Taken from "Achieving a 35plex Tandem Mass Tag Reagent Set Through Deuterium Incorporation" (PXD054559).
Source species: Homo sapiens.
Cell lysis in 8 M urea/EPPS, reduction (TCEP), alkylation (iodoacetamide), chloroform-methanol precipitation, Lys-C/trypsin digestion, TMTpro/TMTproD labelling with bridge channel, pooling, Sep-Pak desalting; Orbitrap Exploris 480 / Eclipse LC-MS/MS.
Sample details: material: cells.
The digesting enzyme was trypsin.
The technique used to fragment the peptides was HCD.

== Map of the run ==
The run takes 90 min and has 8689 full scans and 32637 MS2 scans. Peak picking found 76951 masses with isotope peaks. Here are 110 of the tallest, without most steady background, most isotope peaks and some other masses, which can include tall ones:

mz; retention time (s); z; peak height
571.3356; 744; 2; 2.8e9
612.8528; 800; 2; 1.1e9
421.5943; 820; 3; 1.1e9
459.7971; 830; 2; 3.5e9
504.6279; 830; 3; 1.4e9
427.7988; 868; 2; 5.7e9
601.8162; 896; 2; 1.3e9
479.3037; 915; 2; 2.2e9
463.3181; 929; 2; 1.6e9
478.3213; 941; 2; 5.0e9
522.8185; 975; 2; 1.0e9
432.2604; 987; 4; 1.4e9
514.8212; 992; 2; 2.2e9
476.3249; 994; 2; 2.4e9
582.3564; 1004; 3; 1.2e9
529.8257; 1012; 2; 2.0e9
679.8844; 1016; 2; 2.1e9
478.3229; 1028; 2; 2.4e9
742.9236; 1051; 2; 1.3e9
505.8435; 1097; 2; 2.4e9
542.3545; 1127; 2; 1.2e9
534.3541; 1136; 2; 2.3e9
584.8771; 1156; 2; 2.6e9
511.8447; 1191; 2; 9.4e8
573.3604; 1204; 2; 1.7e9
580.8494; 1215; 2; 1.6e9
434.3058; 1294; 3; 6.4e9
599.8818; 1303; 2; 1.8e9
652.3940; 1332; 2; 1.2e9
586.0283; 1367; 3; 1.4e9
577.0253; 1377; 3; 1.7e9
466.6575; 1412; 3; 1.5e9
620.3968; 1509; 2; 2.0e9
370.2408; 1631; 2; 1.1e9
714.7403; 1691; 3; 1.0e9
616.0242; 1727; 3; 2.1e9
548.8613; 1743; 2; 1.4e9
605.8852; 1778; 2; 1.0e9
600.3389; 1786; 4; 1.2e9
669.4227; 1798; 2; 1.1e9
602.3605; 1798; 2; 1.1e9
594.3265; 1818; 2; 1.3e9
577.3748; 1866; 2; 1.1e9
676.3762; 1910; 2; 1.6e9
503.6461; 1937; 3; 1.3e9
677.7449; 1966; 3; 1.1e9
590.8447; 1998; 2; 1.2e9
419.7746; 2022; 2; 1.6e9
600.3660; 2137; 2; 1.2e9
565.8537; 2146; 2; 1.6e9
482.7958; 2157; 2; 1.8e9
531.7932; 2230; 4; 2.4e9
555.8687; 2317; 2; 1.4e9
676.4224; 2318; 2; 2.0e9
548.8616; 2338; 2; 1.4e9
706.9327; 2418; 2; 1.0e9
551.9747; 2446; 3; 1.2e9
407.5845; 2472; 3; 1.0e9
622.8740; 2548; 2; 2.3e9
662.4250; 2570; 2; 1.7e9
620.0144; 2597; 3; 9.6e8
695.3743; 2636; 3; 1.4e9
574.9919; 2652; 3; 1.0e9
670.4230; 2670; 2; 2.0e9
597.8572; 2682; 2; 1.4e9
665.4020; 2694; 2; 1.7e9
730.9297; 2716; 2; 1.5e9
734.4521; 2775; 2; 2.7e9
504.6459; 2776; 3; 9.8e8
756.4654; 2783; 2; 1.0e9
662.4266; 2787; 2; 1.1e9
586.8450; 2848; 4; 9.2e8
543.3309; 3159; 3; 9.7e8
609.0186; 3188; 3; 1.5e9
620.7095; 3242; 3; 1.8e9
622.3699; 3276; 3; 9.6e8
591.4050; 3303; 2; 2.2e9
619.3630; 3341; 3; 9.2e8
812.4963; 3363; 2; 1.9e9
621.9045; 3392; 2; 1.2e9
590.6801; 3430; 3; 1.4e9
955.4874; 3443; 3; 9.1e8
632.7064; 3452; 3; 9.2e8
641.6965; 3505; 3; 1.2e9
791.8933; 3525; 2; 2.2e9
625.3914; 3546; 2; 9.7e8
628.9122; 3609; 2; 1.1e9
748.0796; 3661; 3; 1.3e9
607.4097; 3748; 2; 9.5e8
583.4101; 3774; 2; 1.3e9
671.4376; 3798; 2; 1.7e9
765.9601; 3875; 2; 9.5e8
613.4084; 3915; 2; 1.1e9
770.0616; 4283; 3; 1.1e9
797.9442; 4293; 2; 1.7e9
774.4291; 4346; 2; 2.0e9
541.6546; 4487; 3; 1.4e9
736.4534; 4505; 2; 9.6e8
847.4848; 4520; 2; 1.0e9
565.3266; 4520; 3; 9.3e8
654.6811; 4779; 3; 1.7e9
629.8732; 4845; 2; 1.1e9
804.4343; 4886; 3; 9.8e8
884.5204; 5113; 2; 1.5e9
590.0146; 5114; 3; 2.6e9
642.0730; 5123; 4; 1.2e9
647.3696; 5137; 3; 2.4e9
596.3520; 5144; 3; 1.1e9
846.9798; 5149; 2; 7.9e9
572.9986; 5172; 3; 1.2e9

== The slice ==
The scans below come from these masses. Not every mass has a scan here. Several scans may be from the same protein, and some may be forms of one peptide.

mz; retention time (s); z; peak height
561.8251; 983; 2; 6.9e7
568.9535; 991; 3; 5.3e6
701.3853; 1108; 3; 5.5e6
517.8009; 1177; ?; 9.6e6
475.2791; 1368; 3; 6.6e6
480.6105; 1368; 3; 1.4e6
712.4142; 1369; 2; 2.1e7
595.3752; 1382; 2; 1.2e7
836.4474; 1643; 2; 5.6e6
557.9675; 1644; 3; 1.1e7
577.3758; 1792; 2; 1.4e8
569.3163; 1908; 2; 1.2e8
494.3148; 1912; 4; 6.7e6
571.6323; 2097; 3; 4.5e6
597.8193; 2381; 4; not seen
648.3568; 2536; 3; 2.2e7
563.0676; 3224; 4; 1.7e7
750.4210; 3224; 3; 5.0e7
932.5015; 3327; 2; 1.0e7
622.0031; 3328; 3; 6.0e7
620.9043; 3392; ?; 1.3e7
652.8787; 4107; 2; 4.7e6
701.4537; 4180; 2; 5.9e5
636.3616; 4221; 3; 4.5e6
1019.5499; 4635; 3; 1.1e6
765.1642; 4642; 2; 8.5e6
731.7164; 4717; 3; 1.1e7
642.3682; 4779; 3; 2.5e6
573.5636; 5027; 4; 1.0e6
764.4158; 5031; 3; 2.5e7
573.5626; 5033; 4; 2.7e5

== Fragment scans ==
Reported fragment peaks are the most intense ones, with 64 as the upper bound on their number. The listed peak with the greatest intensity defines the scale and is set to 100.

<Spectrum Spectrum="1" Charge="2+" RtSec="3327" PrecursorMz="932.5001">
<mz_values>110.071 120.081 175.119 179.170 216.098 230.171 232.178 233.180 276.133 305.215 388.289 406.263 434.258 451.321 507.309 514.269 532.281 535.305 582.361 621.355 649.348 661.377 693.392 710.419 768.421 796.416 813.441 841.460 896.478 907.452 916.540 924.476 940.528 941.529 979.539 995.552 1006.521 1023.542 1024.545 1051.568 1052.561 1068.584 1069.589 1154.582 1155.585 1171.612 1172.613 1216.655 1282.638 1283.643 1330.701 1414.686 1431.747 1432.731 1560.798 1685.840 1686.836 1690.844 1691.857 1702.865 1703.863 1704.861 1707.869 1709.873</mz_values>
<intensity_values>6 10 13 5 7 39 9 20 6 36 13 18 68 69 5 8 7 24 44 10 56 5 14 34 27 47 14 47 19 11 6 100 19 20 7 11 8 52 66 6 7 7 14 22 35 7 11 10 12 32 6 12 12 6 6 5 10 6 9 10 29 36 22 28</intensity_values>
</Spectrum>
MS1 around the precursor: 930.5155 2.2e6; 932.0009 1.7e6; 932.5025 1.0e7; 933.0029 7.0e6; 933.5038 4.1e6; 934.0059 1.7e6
Annotation: 120.081 [immonium F], 216.098 [int TN], 276.133 [int FQ], 305.215 [intact tag], 406.263 [a1], 434.258 [b1], 451.321 [y1], 507.309 [a2], 535.305 [b2], 582.361 [y2], 621.355 [a3], 649.348 [b3], 693.392 [y3-NH3], 710.419 [y3], 768.421 [a4], 796.416 [b4], 841.460 [y4], 896.478 [a5], 907.452 [b5-NH3], 924.476 [b5], 940.528 [y5], 941.529 [y5 13C], 995.552 [a6], 1006.521 [b6-NH3], 1023.542 [b6], 1024.545 [b6 13C], 1051.568 [y6-NH3], 1068.584 [y6], 1154.582 [b7], 1282.638 [b8]
Leading candidate: [+304.2071]-ETNFQVMQMK[+304.2071] (almost certain)

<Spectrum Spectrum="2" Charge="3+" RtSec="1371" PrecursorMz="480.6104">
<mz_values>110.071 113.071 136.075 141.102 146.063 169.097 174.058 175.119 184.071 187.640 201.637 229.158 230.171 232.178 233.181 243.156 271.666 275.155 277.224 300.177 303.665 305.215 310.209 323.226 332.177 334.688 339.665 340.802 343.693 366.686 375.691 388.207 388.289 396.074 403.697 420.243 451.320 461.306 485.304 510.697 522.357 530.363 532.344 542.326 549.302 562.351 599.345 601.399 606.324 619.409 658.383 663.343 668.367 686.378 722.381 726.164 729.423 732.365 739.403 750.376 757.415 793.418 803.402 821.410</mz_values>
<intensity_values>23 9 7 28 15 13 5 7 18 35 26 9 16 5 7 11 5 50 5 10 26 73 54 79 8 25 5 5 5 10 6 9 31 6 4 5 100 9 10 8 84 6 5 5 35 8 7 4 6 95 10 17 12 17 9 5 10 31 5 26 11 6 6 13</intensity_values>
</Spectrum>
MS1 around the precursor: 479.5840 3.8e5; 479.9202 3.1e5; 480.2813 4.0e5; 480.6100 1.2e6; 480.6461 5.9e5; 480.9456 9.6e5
Annotation: 305.215 [intact tag], 310.209 [y3(2+)], 451.320 [y1], 485.304 [b2-CH4SO], 522.357 [y2], 542.326 [b3-CH4SO], 549.302 [b2], 599.345 [b4-CH4SO], 601.399 [y3-H2O], 606.324 [b3], 619.409 [y3], 663.343 [b4], 686.378 [b5-CH4SO], 722.381 [a5], 732.365 [b5-H2O], 750.376 [b5], 757.415 [b6-CH4SO], 793.418 [a6], 803.402 [b6-H2O], 821.410 [b6]
Leading candidate: [+304.2071]-PM[+15.9949]GGSAPAK[+304.2071] (almost certain)

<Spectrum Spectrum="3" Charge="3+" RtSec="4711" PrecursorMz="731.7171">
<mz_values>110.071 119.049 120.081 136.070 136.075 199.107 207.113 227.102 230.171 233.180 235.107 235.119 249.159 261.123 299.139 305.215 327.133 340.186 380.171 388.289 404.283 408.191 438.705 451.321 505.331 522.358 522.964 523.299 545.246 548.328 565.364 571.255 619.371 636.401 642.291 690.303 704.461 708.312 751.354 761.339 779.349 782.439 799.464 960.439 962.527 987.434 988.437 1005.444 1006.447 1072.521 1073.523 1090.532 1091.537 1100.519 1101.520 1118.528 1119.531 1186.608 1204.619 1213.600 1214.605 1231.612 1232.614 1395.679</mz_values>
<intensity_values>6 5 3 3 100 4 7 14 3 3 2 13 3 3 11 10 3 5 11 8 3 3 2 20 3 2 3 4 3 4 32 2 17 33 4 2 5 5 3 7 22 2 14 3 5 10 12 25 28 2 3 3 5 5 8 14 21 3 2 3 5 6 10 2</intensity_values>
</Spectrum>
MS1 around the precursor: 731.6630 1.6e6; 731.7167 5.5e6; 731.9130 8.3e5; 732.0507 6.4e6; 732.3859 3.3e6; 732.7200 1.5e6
Annotation: 110.071 [immonium H], 120.081 [immonium F], 136.075 [immonium Y], 199.107 [int PE-CO], 207.113 [int YA-CO], 227.102 [int PE], 235.107 [int YA], 235.119 [b2], 261.123 [int PY], 299.139 [int YY-CO], 305.215 [intact tag], 327.133 [int YY], 340.186 [int PEL], 380.171 [b3-H2O], 408.191 [int PYF], 438.705 [b7(2+)], 451.321 [y1], 545.246 [b4], 565.364 [y2], 571.255 [int PYFY], 619.371 [y3-NH3], 636.401 [y3], 642.291 [int PYFYA], 690.303 [b5-H2O], 708.312 [b5], 751.354 [a6], 761.339 [b6-H2O], 779.349 [b6], 782.439 [y4-NH3], 799.464 [y4], 962.527 [y5], 987.434 [b8-H2O], 988.437 [b8-H2O 13C], 1005.444 [b8], 1006.447 [b8 13C], 1090.532 [a9], 1100.519 [b9-H2O], 1118.528 [b9], 1213.600 [b10-H2O], 1231.612 [b10]
Leading candidate: HPYFYAPELLYYANK[+304.2071] (almost certain)

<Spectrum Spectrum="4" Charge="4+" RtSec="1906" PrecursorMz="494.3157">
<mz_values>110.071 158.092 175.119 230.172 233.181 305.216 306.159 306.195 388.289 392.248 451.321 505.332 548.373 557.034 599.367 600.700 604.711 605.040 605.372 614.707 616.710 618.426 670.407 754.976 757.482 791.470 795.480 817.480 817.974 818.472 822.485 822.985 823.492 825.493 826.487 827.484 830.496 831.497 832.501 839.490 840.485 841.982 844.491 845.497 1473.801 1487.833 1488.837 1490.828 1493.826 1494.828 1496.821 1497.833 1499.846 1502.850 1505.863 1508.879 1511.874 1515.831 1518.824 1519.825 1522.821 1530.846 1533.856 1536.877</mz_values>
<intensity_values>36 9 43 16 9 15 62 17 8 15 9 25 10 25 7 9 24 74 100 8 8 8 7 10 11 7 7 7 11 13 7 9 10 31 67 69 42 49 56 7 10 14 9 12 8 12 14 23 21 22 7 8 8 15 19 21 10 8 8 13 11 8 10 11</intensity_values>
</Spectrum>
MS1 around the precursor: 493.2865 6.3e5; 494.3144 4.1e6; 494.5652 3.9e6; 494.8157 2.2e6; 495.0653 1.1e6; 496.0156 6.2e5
Annotation: 158.092 [y1-NH3], 175.119 [y1], 305.216 [intact tag], 306.159 [y2], 392.248 [b1], 505.332 [b2], 557.034 [b7(3+)], 670.407 [y6-NH3(2+)]
Leading candidate: [+304.2071]-SLIGK[+304.2071]K[+304.2071]EMR (more likely than not)

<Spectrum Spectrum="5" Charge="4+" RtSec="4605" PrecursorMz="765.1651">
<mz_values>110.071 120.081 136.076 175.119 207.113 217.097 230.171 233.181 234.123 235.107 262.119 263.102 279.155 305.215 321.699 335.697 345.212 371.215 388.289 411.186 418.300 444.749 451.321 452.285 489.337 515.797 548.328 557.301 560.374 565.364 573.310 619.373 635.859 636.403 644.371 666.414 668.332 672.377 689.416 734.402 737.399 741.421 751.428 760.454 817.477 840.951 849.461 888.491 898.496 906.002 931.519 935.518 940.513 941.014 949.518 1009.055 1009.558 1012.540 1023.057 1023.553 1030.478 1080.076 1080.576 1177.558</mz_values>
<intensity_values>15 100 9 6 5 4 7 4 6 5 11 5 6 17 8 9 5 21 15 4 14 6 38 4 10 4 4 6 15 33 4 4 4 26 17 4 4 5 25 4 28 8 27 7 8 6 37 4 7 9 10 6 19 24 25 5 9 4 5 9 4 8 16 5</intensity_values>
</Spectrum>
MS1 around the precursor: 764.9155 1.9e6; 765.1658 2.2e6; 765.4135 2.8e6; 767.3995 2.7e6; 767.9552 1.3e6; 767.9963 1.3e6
Annotation: 120.081 [immonium F], 207.113 [int SF-CO], 217.097 [int SF-H2O], 234.123 [int FN-CO], 235.107 [int SF], 262.119 [int FN], 263.102 [int FD], 305.215 [intact tag], 411.186 [int PPTD], 418.300 [b1], 451.321 [y1], 489.337 [b2], 560.374 [b3], 565.364 [y2], 619.373 [y3-NH3], 635.859 [b10-NH3(2+)], 636.403 [y3], 644.371 [b10(2+)], 689.416 [b4], 734.402 [y4-NH3], 741.421 [b12(2+)], 751.428 [y4], 760.454 [b5], 817.477 [b6], 840.951 [b14-NH3(2+)], 849.461 [b14(2+)], 898.496 [y5], 906.002 [b15(2+)], 931.519 [b7], 940.513 [b16-H2O(2+)], 941.014 [b16-NH3(2+)], 949.518 [b16(2+)], 1012.540 [y6], 1023.057 [b17(2+)], 1023.553 [b17(2+) 13C], 1080.076 [b18(2+)], 1080.576 [b18(2+) 13C]
Leading candidate: [+304.2071]-LAAEAGNVTRPPTDLSFNFDANK[+304.2071] with an M+1 precursor (almost certain)

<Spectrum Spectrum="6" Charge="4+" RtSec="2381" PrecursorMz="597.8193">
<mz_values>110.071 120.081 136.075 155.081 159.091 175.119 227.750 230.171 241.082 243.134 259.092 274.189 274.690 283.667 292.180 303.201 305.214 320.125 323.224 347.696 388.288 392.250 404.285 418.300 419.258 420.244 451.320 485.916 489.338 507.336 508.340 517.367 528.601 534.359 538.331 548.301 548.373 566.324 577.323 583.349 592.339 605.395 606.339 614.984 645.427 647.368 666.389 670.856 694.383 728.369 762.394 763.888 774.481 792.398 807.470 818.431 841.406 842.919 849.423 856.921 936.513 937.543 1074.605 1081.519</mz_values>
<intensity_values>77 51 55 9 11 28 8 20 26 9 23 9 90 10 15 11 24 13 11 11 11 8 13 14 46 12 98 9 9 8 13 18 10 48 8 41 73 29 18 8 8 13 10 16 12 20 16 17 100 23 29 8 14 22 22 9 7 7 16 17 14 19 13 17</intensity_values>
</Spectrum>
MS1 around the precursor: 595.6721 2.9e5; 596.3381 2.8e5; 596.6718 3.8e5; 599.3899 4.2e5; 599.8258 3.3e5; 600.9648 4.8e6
Annotation: 110.071 [immonium H], 136.075 [immonium Y], 155.081 [int GP], 159.091 [immonium W], 274.690 [y2(2+)], 303.201 [y3(2+)], 305.214 [intact tag], 404.285 [b1], 451.320 [y1], 485.916 [b9(3+)], 517.367 [b2], 528.601 [b11(3+)], 548.373 [y2], 605.395 [y3], 606.339 [b7(2+)], 670.856 [b8(2+)], 728.369 [b9(2+)], 763.888 [b10(2+)], 774.481 [b4], 792.398 [b11(2+)], 856.921 [b12(2+)], 937.543 [b5], 1074.605 [b6]
Leading candidate: [+304.2071]-VIWAYHHEDAGEAGPK[+304.2071] (almost certain)

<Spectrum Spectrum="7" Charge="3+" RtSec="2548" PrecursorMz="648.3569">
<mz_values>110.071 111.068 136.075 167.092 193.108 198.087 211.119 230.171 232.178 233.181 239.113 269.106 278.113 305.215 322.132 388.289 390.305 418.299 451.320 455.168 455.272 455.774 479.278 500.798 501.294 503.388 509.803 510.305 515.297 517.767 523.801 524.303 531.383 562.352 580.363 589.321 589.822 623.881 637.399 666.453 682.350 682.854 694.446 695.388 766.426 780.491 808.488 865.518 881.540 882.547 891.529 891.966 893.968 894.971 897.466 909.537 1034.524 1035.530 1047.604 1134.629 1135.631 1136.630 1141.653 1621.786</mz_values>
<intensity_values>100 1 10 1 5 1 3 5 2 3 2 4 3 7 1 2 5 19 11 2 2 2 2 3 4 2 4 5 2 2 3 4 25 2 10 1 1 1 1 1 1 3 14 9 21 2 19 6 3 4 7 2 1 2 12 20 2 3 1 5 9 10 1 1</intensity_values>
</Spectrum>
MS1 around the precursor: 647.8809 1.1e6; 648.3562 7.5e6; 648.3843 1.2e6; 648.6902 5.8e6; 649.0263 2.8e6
Annotation: 110.071 [immonium H], 136.075 [immonium Y], 211.119 [int TH-CO], 239.113 [int TH], 269.106 [int HM], 278.113 [int YN], 305.215 [intact tag], 390.305 [a1], 418.299 [b1], 451.320 [y1], 455.168 [int HMAD], 503.388 [a2], 517.767 [y6(2+)], 523.801 [b6(2+)], 531.383 [b2], 562.352 [y2-H2O], 580.363 [y2], 589.321 [b7(2+)], 589.822 [b7(2+) 13C], 666.453 [a3], 682.350 [b9(2+)], 694.446 [b3], 695.388 [y3], 766.426 [y4], 780.491 [a4], 808.488 [b4], 881.540 [a5], 882.547 [a5 13C], 891.529 [b5-H2O], 897.466 [y5], 909.537 [b5], 1034.524 [y6], 1035.530 [y6 13C]
Leading candidate: [+304.2071]-LIYNTHMADEK[+304.2071] (almost certain)

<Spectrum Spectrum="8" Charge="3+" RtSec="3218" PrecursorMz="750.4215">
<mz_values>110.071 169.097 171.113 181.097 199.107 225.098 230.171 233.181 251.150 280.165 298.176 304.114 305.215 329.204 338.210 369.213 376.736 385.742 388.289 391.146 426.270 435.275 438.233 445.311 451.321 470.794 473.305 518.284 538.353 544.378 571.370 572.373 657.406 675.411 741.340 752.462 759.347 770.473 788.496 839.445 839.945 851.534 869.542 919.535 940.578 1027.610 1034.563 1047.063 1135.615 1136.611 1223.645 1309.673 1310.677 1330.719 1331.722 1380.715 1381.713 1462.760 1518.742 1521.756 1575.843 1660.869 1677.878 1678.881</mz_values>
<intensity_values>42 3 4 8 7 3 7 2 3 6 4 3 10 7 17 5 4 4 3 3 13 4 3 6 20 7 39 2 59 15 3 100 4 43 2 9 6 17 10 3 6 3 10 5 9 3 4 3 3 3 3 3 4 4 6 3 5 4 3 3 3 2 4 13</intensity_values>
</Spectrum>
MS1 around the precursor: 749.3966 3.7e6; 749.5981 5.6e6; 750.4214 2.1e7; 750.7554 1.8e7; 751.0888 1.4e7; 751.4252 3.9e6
Annotation: 110.071 [immonium H], 171.113 [int AV], 181.097 [int PT-H2O], 199.107 [int PT], 225.098 [int HS], 251.150 [int LH], 280.165 [int VPT-H2O], 298.176 [int VPT], 304.114 [int STD], 305.215 [intact tag], 329.204 [y3-H2O(2+)], 338.210 [y3(2+)], 369.213 [int AVPT], 385.742 [y4-H2O(2+)], 391.146 [int SSTD], 445.311 [a2], 451.321 [y1], 473.305 [b2], 538.353 [y2], 544.378 [a3], 572.373 [b3], 657.406 [y3-H2O], 675.411 [y3], 752.462 [b5-H2O], 770.473 [b5], 788.496 [y4], 839.445 [y13(2+)], 839.945 [y13(2+) 13C], 851.534 [b6-H2O], 869.542 [b6], 919.535 [y5], 940.578 [b7], 1027.610 [b8], 1034.563 [y6], 1135.615 [y7], 1136.611 [y7 13C], 1309.673 [y9], 1310.677 [y9 13C], 1330.719 [b11], 1380.715 [y10], 1462.760 [y11-NH3], 1660.869 [y13-NH3], 1677.878 [y13]
Leading candidate: [+304.2071]-PAVPTVASSTDMLHSK[+304.2071] (almost certain)

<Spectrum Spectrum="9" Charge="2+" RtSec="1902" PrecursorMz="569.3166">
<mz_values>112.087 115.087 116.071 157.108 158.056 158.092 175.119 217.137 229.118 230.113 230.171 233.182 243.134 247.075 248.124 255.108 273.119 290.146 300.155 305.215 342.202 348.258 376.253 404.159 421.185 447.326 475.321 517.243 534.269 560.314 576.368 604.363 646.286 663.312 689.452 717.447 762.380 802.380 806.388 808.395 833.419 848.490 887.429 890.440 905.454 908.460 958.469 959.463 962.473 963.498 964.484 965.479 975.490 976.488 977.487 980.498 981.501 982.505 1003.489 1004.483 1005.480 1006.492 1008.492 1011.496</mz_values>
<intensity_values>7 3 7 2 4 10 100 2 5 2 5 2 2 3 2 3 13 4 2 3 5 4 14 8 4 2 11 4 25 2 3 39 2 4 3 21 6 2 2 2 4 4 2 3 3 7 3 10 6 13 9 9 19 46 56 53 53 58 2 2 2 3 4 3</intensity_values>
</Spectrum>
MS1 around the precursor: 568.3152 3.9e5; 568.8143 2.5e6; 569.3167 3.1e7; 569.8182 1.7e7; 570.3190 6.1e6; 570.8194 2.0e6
Annotation: 112.087 [immonium R-NH3], 157.108 [y1-H2O], 158.092 [y1-NH3], 175.119 [y1], 229.118 [int VE], 243.134 [int EL], 247.075 [int MD], 273.119 [y2-NH3], 290.146 [y2], 305.215 [intact tag], 342.202 [int VEL], 348.258 [a1], 376.253 [b1], 404.159 [y3-NH3], 421.185 [y3], 447.326 [a2], 475.321 [b2], 517.243 [y4-NH3], 534.269 [y4], 560.314 [precursor-H2O(2+)], 576.368 [a3], 604.363 [b3], 646.286 [y5-NH3], 663.312 [y5], 689.452 [a4], 717.447 [b4], 762.380 [y6], 848.490 [b5]
Leading candidate: [+304.2071]-AVELMDR (almost certain)

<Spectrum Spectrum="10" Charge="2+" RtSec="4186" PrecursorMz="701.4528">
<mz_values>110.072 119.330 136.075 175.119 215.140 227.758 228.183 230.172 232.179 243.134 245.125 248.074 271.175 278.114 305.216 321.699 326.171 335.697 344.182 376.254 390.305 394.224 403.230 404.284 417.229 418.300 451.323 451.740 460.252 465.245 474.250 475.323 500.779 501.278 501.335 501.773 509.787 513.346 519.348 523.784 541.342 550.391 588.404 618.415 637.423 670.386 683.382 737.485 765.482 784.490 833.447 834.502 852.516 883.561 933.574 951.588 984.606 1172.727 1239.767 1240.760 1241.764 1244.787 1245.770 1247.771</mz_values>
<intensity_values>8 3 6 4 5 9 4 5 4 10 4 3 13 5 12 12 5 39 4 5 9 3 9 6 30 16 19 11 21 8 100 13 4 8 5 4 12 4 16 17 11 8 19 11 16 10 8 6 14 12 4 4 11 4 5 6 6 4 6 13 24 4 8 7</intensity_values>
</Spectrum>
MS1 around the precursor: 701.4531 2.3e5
Annotation: 305.216 [intact tag], 390.305 [a1], 418.300 [b1], 451.323 [y1], 501.335 [b2-H2O], 519.348 [b2], 550.391 [y2], 618.415 [b3], 637.423 [y3], 737.485 [a4], 765.482 [b4], 784.490 [y4], 834.502 [b5-H2O], 852.516 [b5], 883.561 [y5], 933.574 [b6-H2O], 951.588 [b6], 984.606 [y6]
Leading candidate: [+304.2071]-LTVFSVK[+304.2071] (almost certain)

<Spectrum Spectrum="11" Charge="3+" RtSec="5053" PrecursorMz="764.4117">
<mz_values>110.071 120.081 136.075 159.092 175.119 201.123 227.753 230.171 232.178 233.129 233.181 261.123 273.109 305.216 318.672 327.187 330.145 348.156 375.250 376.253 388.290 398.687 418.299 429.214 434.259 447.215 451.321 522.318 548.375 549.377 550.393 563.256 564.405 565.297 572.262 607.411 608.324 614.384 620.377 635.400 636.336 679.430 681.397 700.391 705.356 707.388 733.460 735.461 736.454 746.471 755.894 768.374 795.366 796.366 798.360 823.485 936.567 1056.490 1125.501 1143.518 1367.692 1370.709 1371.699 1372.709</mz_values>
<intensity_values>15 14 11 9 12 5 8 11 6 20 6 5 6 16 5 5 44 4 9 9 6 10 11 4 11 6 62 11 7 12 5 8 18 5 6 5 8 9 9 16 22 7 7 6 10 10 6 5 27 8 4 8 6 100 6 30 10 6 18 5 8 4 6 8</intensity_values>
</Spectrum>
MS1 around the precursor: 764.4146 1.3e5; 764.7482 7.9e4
Annotation: 136.075 [immonium Y], 201.123 [int IS], 233.129 [int PY-CO], 261.123 [int PY], 305.216 [intact tag], 330.145 [int PYS-H2O], 348.156 [int PYS], 434.259 [b1], 451.321 [y1], 564.405 [y2], 565.297 [b2], 636.336 [b3], 679.430 [y3], 736.454 [y4], 768.374 [a4], 796.366 [b4], 823.485 [y5], 936.567 [y6], 1056.490 [b6], 1125.501 [b7-H2O], 1143.518 [b7]
Leading candidate: [+304.2071]-EMAC[+57.0215]PYSVLISGDIK[+304.2071] (almost certain)

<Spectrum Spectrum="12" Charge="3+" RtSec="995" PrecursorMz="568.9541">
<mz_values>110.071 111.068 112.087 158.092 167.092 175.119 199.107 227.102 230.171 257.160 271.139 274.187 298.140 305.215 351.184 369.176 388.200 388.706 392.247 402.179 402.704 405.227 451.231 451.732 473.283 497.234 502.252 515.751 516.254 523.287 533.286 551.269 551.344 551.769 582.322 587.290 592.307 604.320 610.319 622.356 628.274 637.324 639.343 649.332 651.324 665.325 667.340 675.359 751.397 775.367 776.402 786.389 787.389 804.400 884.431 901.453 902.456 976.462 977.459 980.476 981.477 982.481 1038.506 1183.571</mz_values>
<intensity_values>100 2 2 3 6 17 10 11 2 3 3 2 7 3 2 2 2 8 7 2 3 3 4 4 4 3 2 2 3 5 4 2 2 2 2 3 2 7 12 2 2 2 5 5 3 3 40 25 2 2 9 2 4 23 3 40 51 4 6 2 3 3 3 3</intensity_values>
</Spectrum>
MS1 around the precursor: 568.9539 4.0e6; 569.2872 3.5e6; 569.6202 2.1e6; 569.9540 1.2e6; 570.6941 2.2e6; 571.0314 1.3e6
Annotation: 110.071 [immonium H], 112.087 [immonium R-NH3], 158.092 [y1-NH3], 175.119 [y1], 199.107 [int PE-CO], 227.102 [int PE], 257.160 [y2-NH3], 271.139 [int AAQ], 274.187 [y2], 298.140 [int PEA], 305.215 [intact tag], 369.176 [int PEAA], 388.200 [y3-NH3], 392.247 [b1], 402.179 [int AAQM], 402.704 [b5(2+)], 405.227 [y3], 451.231 [b6(2+)], 451.732 [b6(2+) 13C], 497.234 [int PEAAQ], 515.751 [b7(2+)], 523.287 [b2], 533.286 [y4], 551.269 [b8(2+)], 551.769 [b8(2+) 13C], 582.322 [a3], 587.290 [y5-NH3], 592.307 [b3-H2O], 604.320 [y5], 610.319 [b3], 628.274 [int PEAAQM], 639.343 [a4], 649.332 [b4-H2O], 667.340 [b4], 675.359 [y6], 776.402 [a5], 786.389 [b5-H2O], 804.400 [b5], 884.431 [y8-NH3], 901.453 [b6], 1038.506 [y9]
Leading candidate: [+304.2071]-SMSGHPEAAQMVR (almost certain)

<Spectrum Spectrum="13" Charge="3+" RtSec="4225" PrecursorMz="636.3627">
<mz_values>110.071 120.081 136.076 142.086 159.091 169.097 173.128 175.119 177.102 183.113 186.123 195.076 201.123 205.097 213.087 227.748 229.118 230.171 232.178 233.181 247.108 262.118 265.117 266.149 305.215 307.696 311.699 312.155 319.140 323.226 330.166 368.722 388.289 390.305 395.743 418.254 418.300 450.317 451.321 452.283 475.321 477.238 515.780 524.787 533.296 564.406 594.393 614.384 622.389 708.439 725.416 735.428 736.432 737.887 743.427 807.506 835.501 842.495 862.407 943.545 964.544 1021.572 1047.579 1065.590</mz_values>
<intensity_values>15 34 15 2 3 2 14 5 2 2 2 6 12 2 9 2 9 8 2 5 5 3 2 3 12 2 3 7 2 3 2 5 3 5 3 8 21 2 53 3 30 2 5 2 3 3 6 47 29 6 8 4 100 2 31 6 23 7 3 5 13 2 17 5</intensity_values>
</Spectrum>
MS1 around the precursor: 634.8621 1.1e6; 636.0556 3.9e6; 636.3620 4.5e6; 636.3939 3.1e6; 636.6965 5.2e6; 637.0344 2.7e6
Annotation: 120.081 [immonium F], 136.076 [immonium Y], 173.128 [int TV-CO], 177.102 [int GF-CO], 183.113 [int TV-H2O], 201.123 [int TV], 205.097 [int GF], 229.118 [int VE], 262.118 [int FN], 305.215 [intact tag], 307.696 [y2(2+)], 312.155 [int VET-H2O], 319.140 [int GFN], 330.166 [int VET], 390.305 [a1], 418.300 [b1], 451.321 [y1], 475.321 [b2], 594.393 [a3], 614.384 [y2], 622.389 [b3], 708.439 [a4], 725.416 [y3-H2O], 736.432 [b4], 743.427 [y3], 807.506 [a5], 835.501 [b5], 842.495 [y4], 943.545 [y5], 964.544 [b6], 1047.579 [b7-H2O], 1065.590 [b7]
Leading candidate: [+304.2071]-IGFNVETVEYK[+304.2071] (almost certain)

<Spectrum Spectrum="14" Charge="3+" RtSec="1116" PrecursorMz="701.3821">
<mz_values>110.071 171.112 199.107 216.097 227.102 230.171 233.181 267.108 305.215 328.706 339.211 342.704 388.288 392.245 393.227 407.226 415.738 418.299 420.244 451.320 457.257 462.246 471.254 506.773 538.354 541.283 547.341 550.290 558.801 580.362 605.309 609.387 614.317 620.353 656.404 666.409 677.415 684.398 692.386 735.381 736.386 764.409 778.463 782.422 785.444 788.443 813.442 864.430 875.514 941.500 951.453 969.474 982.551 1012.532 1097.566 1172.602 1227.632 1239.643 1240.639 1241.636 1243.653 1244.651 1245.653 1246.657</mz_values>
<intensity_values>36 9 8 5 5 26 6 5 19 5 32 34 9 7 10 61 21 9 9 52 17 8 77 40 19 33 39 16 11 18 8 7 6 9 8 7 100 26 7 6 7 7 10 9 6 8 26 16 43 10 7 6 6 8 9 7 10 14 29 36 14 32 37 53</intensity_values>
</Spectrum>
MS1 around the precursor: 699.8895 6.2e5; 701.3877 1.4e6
Annotation: 110.071 [immonium H], 171.112 [int PT-CO], 199.107 [int PT], 216.097 [int SQ], 227.102 [int PE], 267.108 [int EH], 305.215 [intact tag], 339.211 [y3(2+)], 342.704 [b3(2+)], 407.226 [b4(2+)], 418.299 [b1], 451.320 [y1], 462.246 [b5-H2O(2+)], 471.254 [b5(2+)], 506.773 [b6(2+)], 541.283 [b7-H2O(2+)], 547.341 [b2], 550.290 [b7(2+)], 580.362 [y2], 605.309 [b8-H2O(2+)], 614.317 [b8(2+)], 656.404 [a3], 677.415 [y3], 684.398 [b3], 778.463 [y4], 785.444 [a4], 813.442 [b4], 875.514 [y5], 941.500 [b5], 1012.532 [b6], 1227.632 [b8]
Leading candidate: [+304.2071]-LEHEQASQPTPEK[+304.2071] (almost certain)

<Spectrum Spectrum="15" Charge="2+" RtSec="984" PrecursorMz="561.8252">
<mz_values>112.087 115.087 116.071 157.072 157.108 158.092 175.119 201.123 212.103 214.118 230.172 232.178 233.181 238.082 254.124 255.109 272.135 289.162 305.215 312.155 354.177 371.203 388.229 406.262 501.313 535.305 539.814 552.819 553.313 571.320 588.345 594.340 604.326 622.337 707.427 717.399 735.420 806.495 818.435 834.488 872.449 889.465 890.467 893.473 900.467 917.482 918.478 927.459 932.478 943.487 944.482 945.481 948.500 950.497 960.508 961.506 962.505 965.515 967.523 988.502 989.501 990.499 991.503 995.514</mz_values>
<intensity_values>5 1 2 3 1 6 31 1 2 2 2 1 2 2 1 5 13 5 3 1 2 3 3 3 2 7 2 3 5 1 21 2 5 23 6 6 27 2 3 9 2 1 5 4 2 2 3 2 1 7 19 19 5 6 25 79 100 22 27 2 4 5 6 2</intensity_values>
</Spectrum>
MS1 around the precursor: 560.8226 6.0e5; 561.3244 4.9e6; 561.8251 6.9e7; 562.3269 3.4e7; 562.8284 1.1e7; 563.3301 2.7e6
Annotation: 112.087 [immonium R-NH3], 157.108 [y1-H2O], 158.092 [y1-NH3], 175.119 [y1], 272.135 [y2-NH3], 289.162 [y2], 305.215 [intact tag], 371.203 [y3-NH3], 388.229 [y3], 406.262 [b1], 501.313 [y4], 535.305 [b2], 552.819 [precursor-H2O(2+)], 553.313 [precursor-NH3(2+)], 571.320 [y5-NH3], 588.345 [y5], 594.340 [a3], 604.326 [b3-H2O], 622.337 [b3], 707.427 [a4], 735.420 [b4], 806.495 [a5], 834.488 [b5]
Leading candidate: [+304.2071]-TESLVNR (almost certain)

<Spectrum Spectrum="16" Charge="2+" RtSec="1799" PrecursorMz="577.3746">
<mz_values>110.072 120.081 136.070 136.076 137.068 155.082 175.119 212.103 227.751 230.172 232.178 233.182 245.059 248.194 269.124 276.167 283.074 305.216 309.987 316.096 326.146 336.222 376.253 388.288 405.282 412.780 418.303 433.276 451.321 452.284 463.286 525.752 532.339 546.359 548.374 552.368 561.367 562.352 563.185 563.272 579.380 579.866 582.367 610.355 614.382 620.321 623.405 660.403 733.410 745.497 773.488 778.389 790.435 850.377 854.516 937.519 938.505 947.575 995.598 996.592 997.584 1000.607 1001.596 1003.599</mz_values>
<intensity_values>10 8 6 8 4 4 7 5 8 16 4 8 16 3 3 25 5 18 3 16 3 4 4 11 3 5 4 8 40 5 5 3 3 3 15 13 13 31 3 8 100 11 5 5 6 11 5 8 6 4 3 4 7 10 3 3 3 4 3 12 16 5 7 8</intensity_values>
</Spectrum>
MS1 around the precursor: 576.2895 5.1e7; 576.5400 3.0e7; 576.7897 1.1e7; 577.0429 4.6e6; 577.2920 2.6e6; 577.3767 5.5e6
Annotation: no ion series assigned
Leading candidate: unknown

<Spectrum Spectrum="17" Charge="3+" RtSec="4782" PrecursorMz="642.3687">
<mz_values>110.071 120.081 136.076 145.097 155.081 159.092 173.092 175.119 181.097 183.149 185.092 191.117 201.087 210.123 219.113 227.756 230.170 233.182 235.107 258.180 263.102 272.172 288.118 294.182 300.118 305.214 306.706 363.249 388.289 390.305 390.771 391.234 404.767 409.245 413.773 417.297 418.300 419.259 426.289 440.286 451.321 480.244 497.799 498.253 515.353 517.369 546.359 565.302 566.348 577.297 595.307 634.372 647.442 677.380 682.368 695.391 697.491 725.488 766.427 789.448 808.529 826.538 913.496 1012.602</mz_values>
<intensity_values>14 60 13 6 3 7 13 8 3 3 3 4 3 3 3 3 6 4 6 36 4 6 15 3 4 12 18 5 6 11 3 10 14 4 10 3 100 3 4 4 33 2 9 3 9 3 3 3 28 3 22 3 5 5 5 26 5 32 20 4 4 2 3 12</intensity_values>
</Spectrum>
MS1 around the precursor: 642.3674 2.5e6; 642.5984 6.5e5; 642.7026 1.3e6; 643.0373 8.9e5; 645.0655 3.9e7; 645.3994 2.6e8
Annotation: 120.081 [immonium F], 145.097 [int TA-CO], 155.081 [int TA-H2O], 173.092 [int TA], 191.117 [int FA-CO], 201.087 [int AE], 219.113 [int FA], 235.107 [int DF-CO], 263.102 [int DF], 288.118 [int TAD], 305.214 [intact tag], 390.305 [a1], 409.245 [int PPLT], 418.300 [b1], 451.321 [y1], 498.253 [int PLTAD], 515.353 [b2], 566.348 [y2], 595.307 [int PPLTAD], 677.380 [y3-H2O], 695.391 [y3], 697.491 [a4], 725.488 [b4], 766.427 [y4], 808.529 [b5-H2O], 826.538 [b5], 913.496 [y5], 1012.602 [b7]
Leading candidate: [+304.2071]-LPPLTADFAEDK[+304.2071] (almost certain)

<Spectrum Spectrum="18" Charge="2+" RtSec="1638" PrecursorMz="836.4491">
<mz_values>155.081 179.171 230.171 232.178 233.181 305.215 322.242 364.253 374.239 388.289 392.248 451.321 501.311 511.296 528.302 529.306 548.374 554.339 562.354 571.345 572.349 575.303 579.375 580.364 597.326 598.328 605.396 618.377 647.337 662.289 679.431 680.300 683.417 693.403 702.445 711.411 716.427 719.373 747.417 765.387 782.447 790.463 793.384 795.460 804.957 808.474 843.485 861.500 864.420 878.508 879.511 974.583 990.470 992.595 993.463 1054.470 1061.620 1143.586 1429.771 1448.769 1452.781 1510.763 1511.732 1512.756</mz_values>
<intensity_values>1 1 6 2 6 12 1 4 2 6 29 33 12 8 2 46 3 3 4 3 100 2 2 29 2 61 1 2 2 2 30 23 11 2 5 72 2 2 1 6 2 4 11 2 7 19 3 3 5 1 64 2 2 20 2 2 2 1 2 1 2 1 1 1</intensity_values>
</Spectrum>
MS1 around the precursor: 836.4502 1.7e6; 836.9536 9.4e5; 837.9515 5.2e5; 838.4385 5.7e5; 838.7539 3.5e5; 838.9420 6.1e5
Annotation: 305.215 [intact tag], 364.253 [a1], 392.248 [b1], 451.321 [y1], 501.311 [a2], 511.296 [b2-H2O], 529.306 [b2], 562.354 [y2-H2O], 580.364 [y2], 662.289 [b3-H2O], 679.431 [y3], 680.300 [b3], 765.387 [a4], 790.463 [y4-H2O], 793.384 [b4], 808.474 [y4], 861.500 [y5-H2O], 864.420 [b5], 879.511 [y5], 974.583 [y6-H2O], 992.595 [y6], 993.463 [b6], 1143.586 [y7]
Leading candidate: [+304.2071]-SHC[+47.9847]IAEVEK[+304.2071] (highly likely)

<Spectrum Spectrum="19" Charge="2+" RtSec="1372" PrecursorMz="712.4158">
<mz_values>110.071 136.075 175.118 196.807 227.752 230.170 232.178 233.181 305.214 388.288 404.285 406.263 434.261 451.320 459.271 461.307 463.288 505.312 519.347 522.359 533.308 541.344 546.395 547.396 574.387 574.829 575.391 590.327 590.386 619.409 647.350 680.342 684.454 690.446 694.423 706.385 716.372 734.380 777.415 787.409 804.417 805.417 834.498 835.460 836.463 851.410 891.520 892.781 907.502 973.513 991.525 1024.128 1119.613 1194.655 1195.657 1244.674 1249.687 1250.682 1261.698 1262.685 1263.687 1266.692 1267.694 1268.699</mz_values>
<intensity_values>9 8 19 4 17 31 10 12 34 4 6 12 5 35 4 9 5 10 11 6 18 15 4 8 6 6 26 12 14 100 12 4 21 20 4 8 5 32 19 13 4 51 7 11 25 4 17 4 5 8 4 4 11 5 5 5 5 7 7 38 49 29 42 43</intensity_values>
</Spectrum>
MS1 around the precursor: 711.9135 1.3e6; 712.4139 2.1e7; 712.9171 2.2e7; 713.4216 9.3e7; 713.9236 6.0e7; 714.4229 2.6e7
Against scan 2, the neutral mass is about 15.99 Da lighter. Shared peaks include that scan's y1, y2 and y3. Moved by the same mass: scan 2's b2 to 533.308, b3 to 590.327, b4 to 647.350, b5 to 734.380, b6 to 805.417.
Annotation: 305.214 [intact tag], 451.320 [y1], 505.312 [a2], 522.359 [y2], 533.308 [b2], 590.327 [b3], 619.409 [y3], 647.350 [b4], 690.446 [y4], 706.385 [a5], 716.372 [b5-H2O], 734.380 [b5], 787.409 [b6-H2O], 805.417 [b6], 834.498 [y6], 891.520 [y7], 973.513 [b8]
Leading candidate: [+304.2071]-PMGGSAPAK[+304.2071] (almost certain)

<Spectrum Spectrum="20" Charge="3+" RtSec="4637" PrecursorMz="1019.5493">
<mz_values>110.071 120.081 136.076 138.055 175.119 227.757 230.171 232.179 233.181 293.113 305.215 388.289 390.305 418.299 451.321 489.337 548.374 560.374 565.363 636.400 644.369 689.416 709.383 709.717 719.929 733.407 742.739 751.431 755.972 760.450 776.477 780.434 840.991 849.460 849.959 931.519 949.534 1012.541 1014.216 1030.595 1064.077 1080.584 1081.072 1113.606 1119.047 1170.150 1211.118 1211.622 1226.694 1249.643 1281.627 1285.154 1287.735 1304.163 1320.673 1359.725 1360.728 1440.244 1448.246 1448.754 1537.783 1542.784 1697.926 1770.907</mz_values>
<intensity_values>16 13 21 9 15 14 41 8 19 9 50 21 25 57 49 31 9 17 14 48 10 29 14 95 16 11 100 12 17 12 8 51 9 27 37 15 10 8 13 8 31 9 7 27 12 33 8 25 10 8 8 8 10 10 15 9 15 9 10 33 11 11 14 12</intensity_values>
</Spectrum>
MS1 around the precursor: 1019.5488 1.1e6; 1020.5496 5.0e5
Annotation: 120.081 [immonium F], 305.215 [intact tag], 390.305 [a1], 418.299 [b1], 451.321 [y1], 489.337 [b2], 560.374 [b3], 565.363 [y2], 636.400 [y3], 644.369 [b10(2+)], 689.416 [b4], 751.431 [y4], 760.450 [b5], 849.460 [b14(2+)], 849.959 [b14(2+) 13C], 931.519 [b7], 1012.541 [y6], 1030.595 [b8], 1211.118 [b20(2+)], 1287.735 [b10], 1359.725 [y9], 1697.926 [b14]
Leading candidate: [+304.2071]-LAAEAGNVTRPPTDLSFNFDANK[+304.2071] (almost certain)

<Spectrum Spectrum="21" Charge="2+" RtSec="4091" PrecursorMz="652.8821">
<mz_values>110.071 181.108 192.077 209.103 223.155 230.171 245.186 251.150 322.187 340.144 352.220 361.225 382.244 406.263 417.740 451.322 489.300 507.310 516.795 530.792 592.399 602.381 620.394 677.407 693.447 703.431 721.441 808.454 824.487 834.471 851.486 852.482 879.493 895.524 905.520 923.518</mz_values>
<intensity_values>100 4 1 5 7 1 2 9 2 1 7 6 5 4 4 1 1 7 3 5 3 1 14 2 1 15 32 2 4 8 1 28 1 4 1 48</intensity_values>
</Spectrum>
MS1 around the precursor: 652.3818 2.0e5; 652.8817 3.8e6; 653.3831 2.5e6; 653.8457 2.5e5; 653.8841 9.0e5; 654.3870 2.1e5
Annotation: 110.071 [immonium H], 181.108 [int AH-CO], 209.103 [int AH], 223.155 [int HL-CO], 245.186 [y2], 251.150 [int HL], 322.187 [int AHL], 340.144 [int MAH], 382.244 [y3], 406.263 [b1], 489.300 [b2-H2O], 507.310 [b2], 530.792 [b7(2+)], 592.399 [a3], 602.381 [b3-H2O], 620.394 [b3], 693.447 [a4], 703.431 [b4-H2O], 721.441 [b4], 824.487 [a5], 834.471 [b5-H2O], 852.482 [b5], 895.524 [a6], 923.518 [b6]
Leading candidate: [+304.2071]-TTITMAHLL (almost certain)

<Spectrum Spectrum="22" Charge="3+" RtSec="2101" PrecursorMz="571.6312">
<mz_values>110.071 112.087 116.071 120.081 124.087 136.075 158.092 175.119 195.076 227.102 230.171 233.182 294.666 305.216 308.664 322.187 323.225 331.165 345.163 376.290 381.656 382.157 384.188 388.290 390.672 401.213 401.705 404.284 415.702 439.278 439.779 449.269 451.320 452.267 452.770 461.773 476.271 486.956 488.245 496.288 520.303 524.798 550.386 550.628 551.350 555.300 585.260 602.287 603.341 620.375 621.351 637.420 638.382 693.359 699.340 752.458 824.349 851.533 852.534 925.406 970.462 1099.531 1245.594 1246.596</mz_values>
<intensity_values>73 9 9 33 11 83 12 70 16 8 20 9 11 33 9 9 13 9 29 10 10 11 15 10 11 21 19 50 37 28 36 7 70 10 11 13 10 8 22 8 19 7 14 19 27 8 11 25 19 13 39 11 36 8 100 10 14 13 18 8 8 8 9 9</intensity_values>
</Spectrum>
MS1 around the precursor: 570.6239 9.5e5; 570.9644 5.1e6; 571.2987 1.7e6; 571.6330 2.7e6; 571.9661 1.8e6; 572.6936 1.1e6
Annotation: 112.087 [immonium R-NH3], 120.081 [immonium F], 158.092 [y1-NH3], 175.119 [y1], 305.216 [intact tag], 376.290 [a1], 384.188 [y3-NH3], 401.213 [y3], 404.284 [b1], 488.245 [y4], 551.350 [b2], 585.260 [y5-NH3], 602.287 [y5], 620.375 [b3-H2O], 638.382 [b3], 699.340 [y6]
Leading candidate: [+304.2071]-VFSLM[+15.9949]DPNSPER with an M+1 precursor (highly likely)

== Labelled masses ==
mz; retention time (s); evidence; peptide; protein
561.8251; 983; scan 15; [+304.2071]-TESLVNR; ALB of Bos taurus, a contaminant
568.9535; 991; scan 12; [+304.2071]-SMSGHPEAAQMVR; CKAP5
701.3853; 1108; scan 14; [+304.2071]-LEHEQASQPTPEK[+304.2071]; DTNB (or a close relative)
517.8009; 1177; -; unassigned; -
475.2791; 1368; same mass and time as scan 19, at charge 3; [+304.2071]-PMGGSAPAK[+304.2071]; CKAP5
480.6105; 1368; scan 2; [+304.2071]-PM[+15.9949]GGSAPAK[+304.2071]; CKAP5
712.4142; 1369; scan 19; [+304.2071]-PMGGSAPAK[+304.2071]; CKAP5
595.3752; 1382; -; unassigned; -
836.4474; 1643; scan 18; [+304.2071]-SHC[+47.9847]IAEVEK[+304.2071]; ALB of Bos taurus, a contaminant
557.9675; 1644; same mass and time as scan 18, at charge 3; [+304.2071]-SHC[+47.9847]IAEVEK[+304.2071]; ALB of Bos taurus, a contaminant
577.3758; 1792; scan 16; unassigned; -
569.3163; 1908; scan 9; [+304.2071]-AVELMDR; CKAP5
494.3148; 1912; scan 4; [+304.2071]-SLIGK[+304.2071]K[+304.2071]EMR (uncertain); ARF3, if the peptide is right
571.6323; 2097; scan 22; [+304.2071]-VFSLM[+15.9949]DPNSPER with an M+1 precursor; GET4
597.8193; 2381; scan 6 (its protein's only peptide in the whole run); [+304.2071]-VIWAYHHEDAGEAGPK[+304.2071]; MOXD1 (rests on one peptide)
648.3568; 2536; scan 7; [+304.2071]-LIYNTHMADEK[+304.2071]; CKAP5
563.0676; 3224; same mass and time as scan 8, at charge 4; [+304.2071]-PAVPTVASSTDMLHSK[+304.2071]; CKAP5
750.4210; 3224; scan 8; [+304.2071]-PAVPTVASSTDMLHSK[+304.2071]; CKAP5
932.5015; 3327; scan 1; [+304.2071]-ETNFQVMQMK[+304.2071]; CKAP5
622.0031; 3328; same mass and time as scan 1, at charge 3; [+304.2071]-ETNFQVMQMK[+304.2071]; CKAP5
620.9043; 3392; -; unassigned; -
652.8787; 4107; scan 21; [+304.2071]-TTITMAHLL; FAM98B
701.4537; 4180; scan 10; [+304.2071]-LTVFSVK[+304.2071]; DTNB
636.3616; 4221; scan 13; [+304.2071]-IGFNVETVEYK[+304.2071]; ARF3 (or a close relative)
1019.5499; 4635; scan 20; [+304.2071]-LAAEAGNVTRPPTDLSFNFDANK[+304.2071]; DTNB
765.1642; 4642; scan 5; [+304.2071]-LAAEAGNVTRPPTDLSFNFDANK[+304.2071] with an M+1 precursor; DTNB
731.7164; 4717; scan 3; HPYFYAPELLYYANK[+304.2071]; ALB of Bos taurus, a contaminant
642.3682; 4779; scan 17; [+304.2071]-LPPLTADFAEDK[+304.2071]; ALB of Bos taurus, a contaminant
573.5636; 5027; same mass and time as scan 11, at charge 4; [+304.2071]-EMAC[+57.0215]PYSVLISGDIK[+304.2071]; FAM98B
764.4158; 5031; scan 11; [+304.2071]-EMAC[+57.0215]PYSVLISGDIK[+304.2071]; FAM98B
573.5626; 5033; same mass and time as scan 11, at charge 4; [+304.2071]-EMAC[+57.0215]PYSVLISGDIK[+304.2071]; FAM98B

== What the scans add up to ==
- Scans 1, 2, 7, 8, 9, 12 and 19: 6 peptides of Cytoskeleton-associated protein 5 (CKAP5, Q14008). These scans cover residues 626-632, 652-661, 1094-1102, 1469-1481, 1594-1604 and 1966-1981 of its 2032 residues.
- Scans 3, 15, 17 and 18: 4 peptides of Albumin (ALB, P02769, Bos taurus), a common contaminant. These scans cover residues 169-183, 310-318, 325-336 and 501-507 of its 607 residues.
- Scans 5, 10, 14 and 20: 3 peptides of Dystrobrevin beta (DTNB, O60941). These scans cover residues 127-133, 412-434 and 459-471 of its 627 residues. 1 of the peptides could also come from a close relative.
- Scans 11 and 21: 2 peptides of Protein FAM98B (FAM98B, Q52LJ0). These scans cover residues 90-104 and 264-272 of its 433 residues.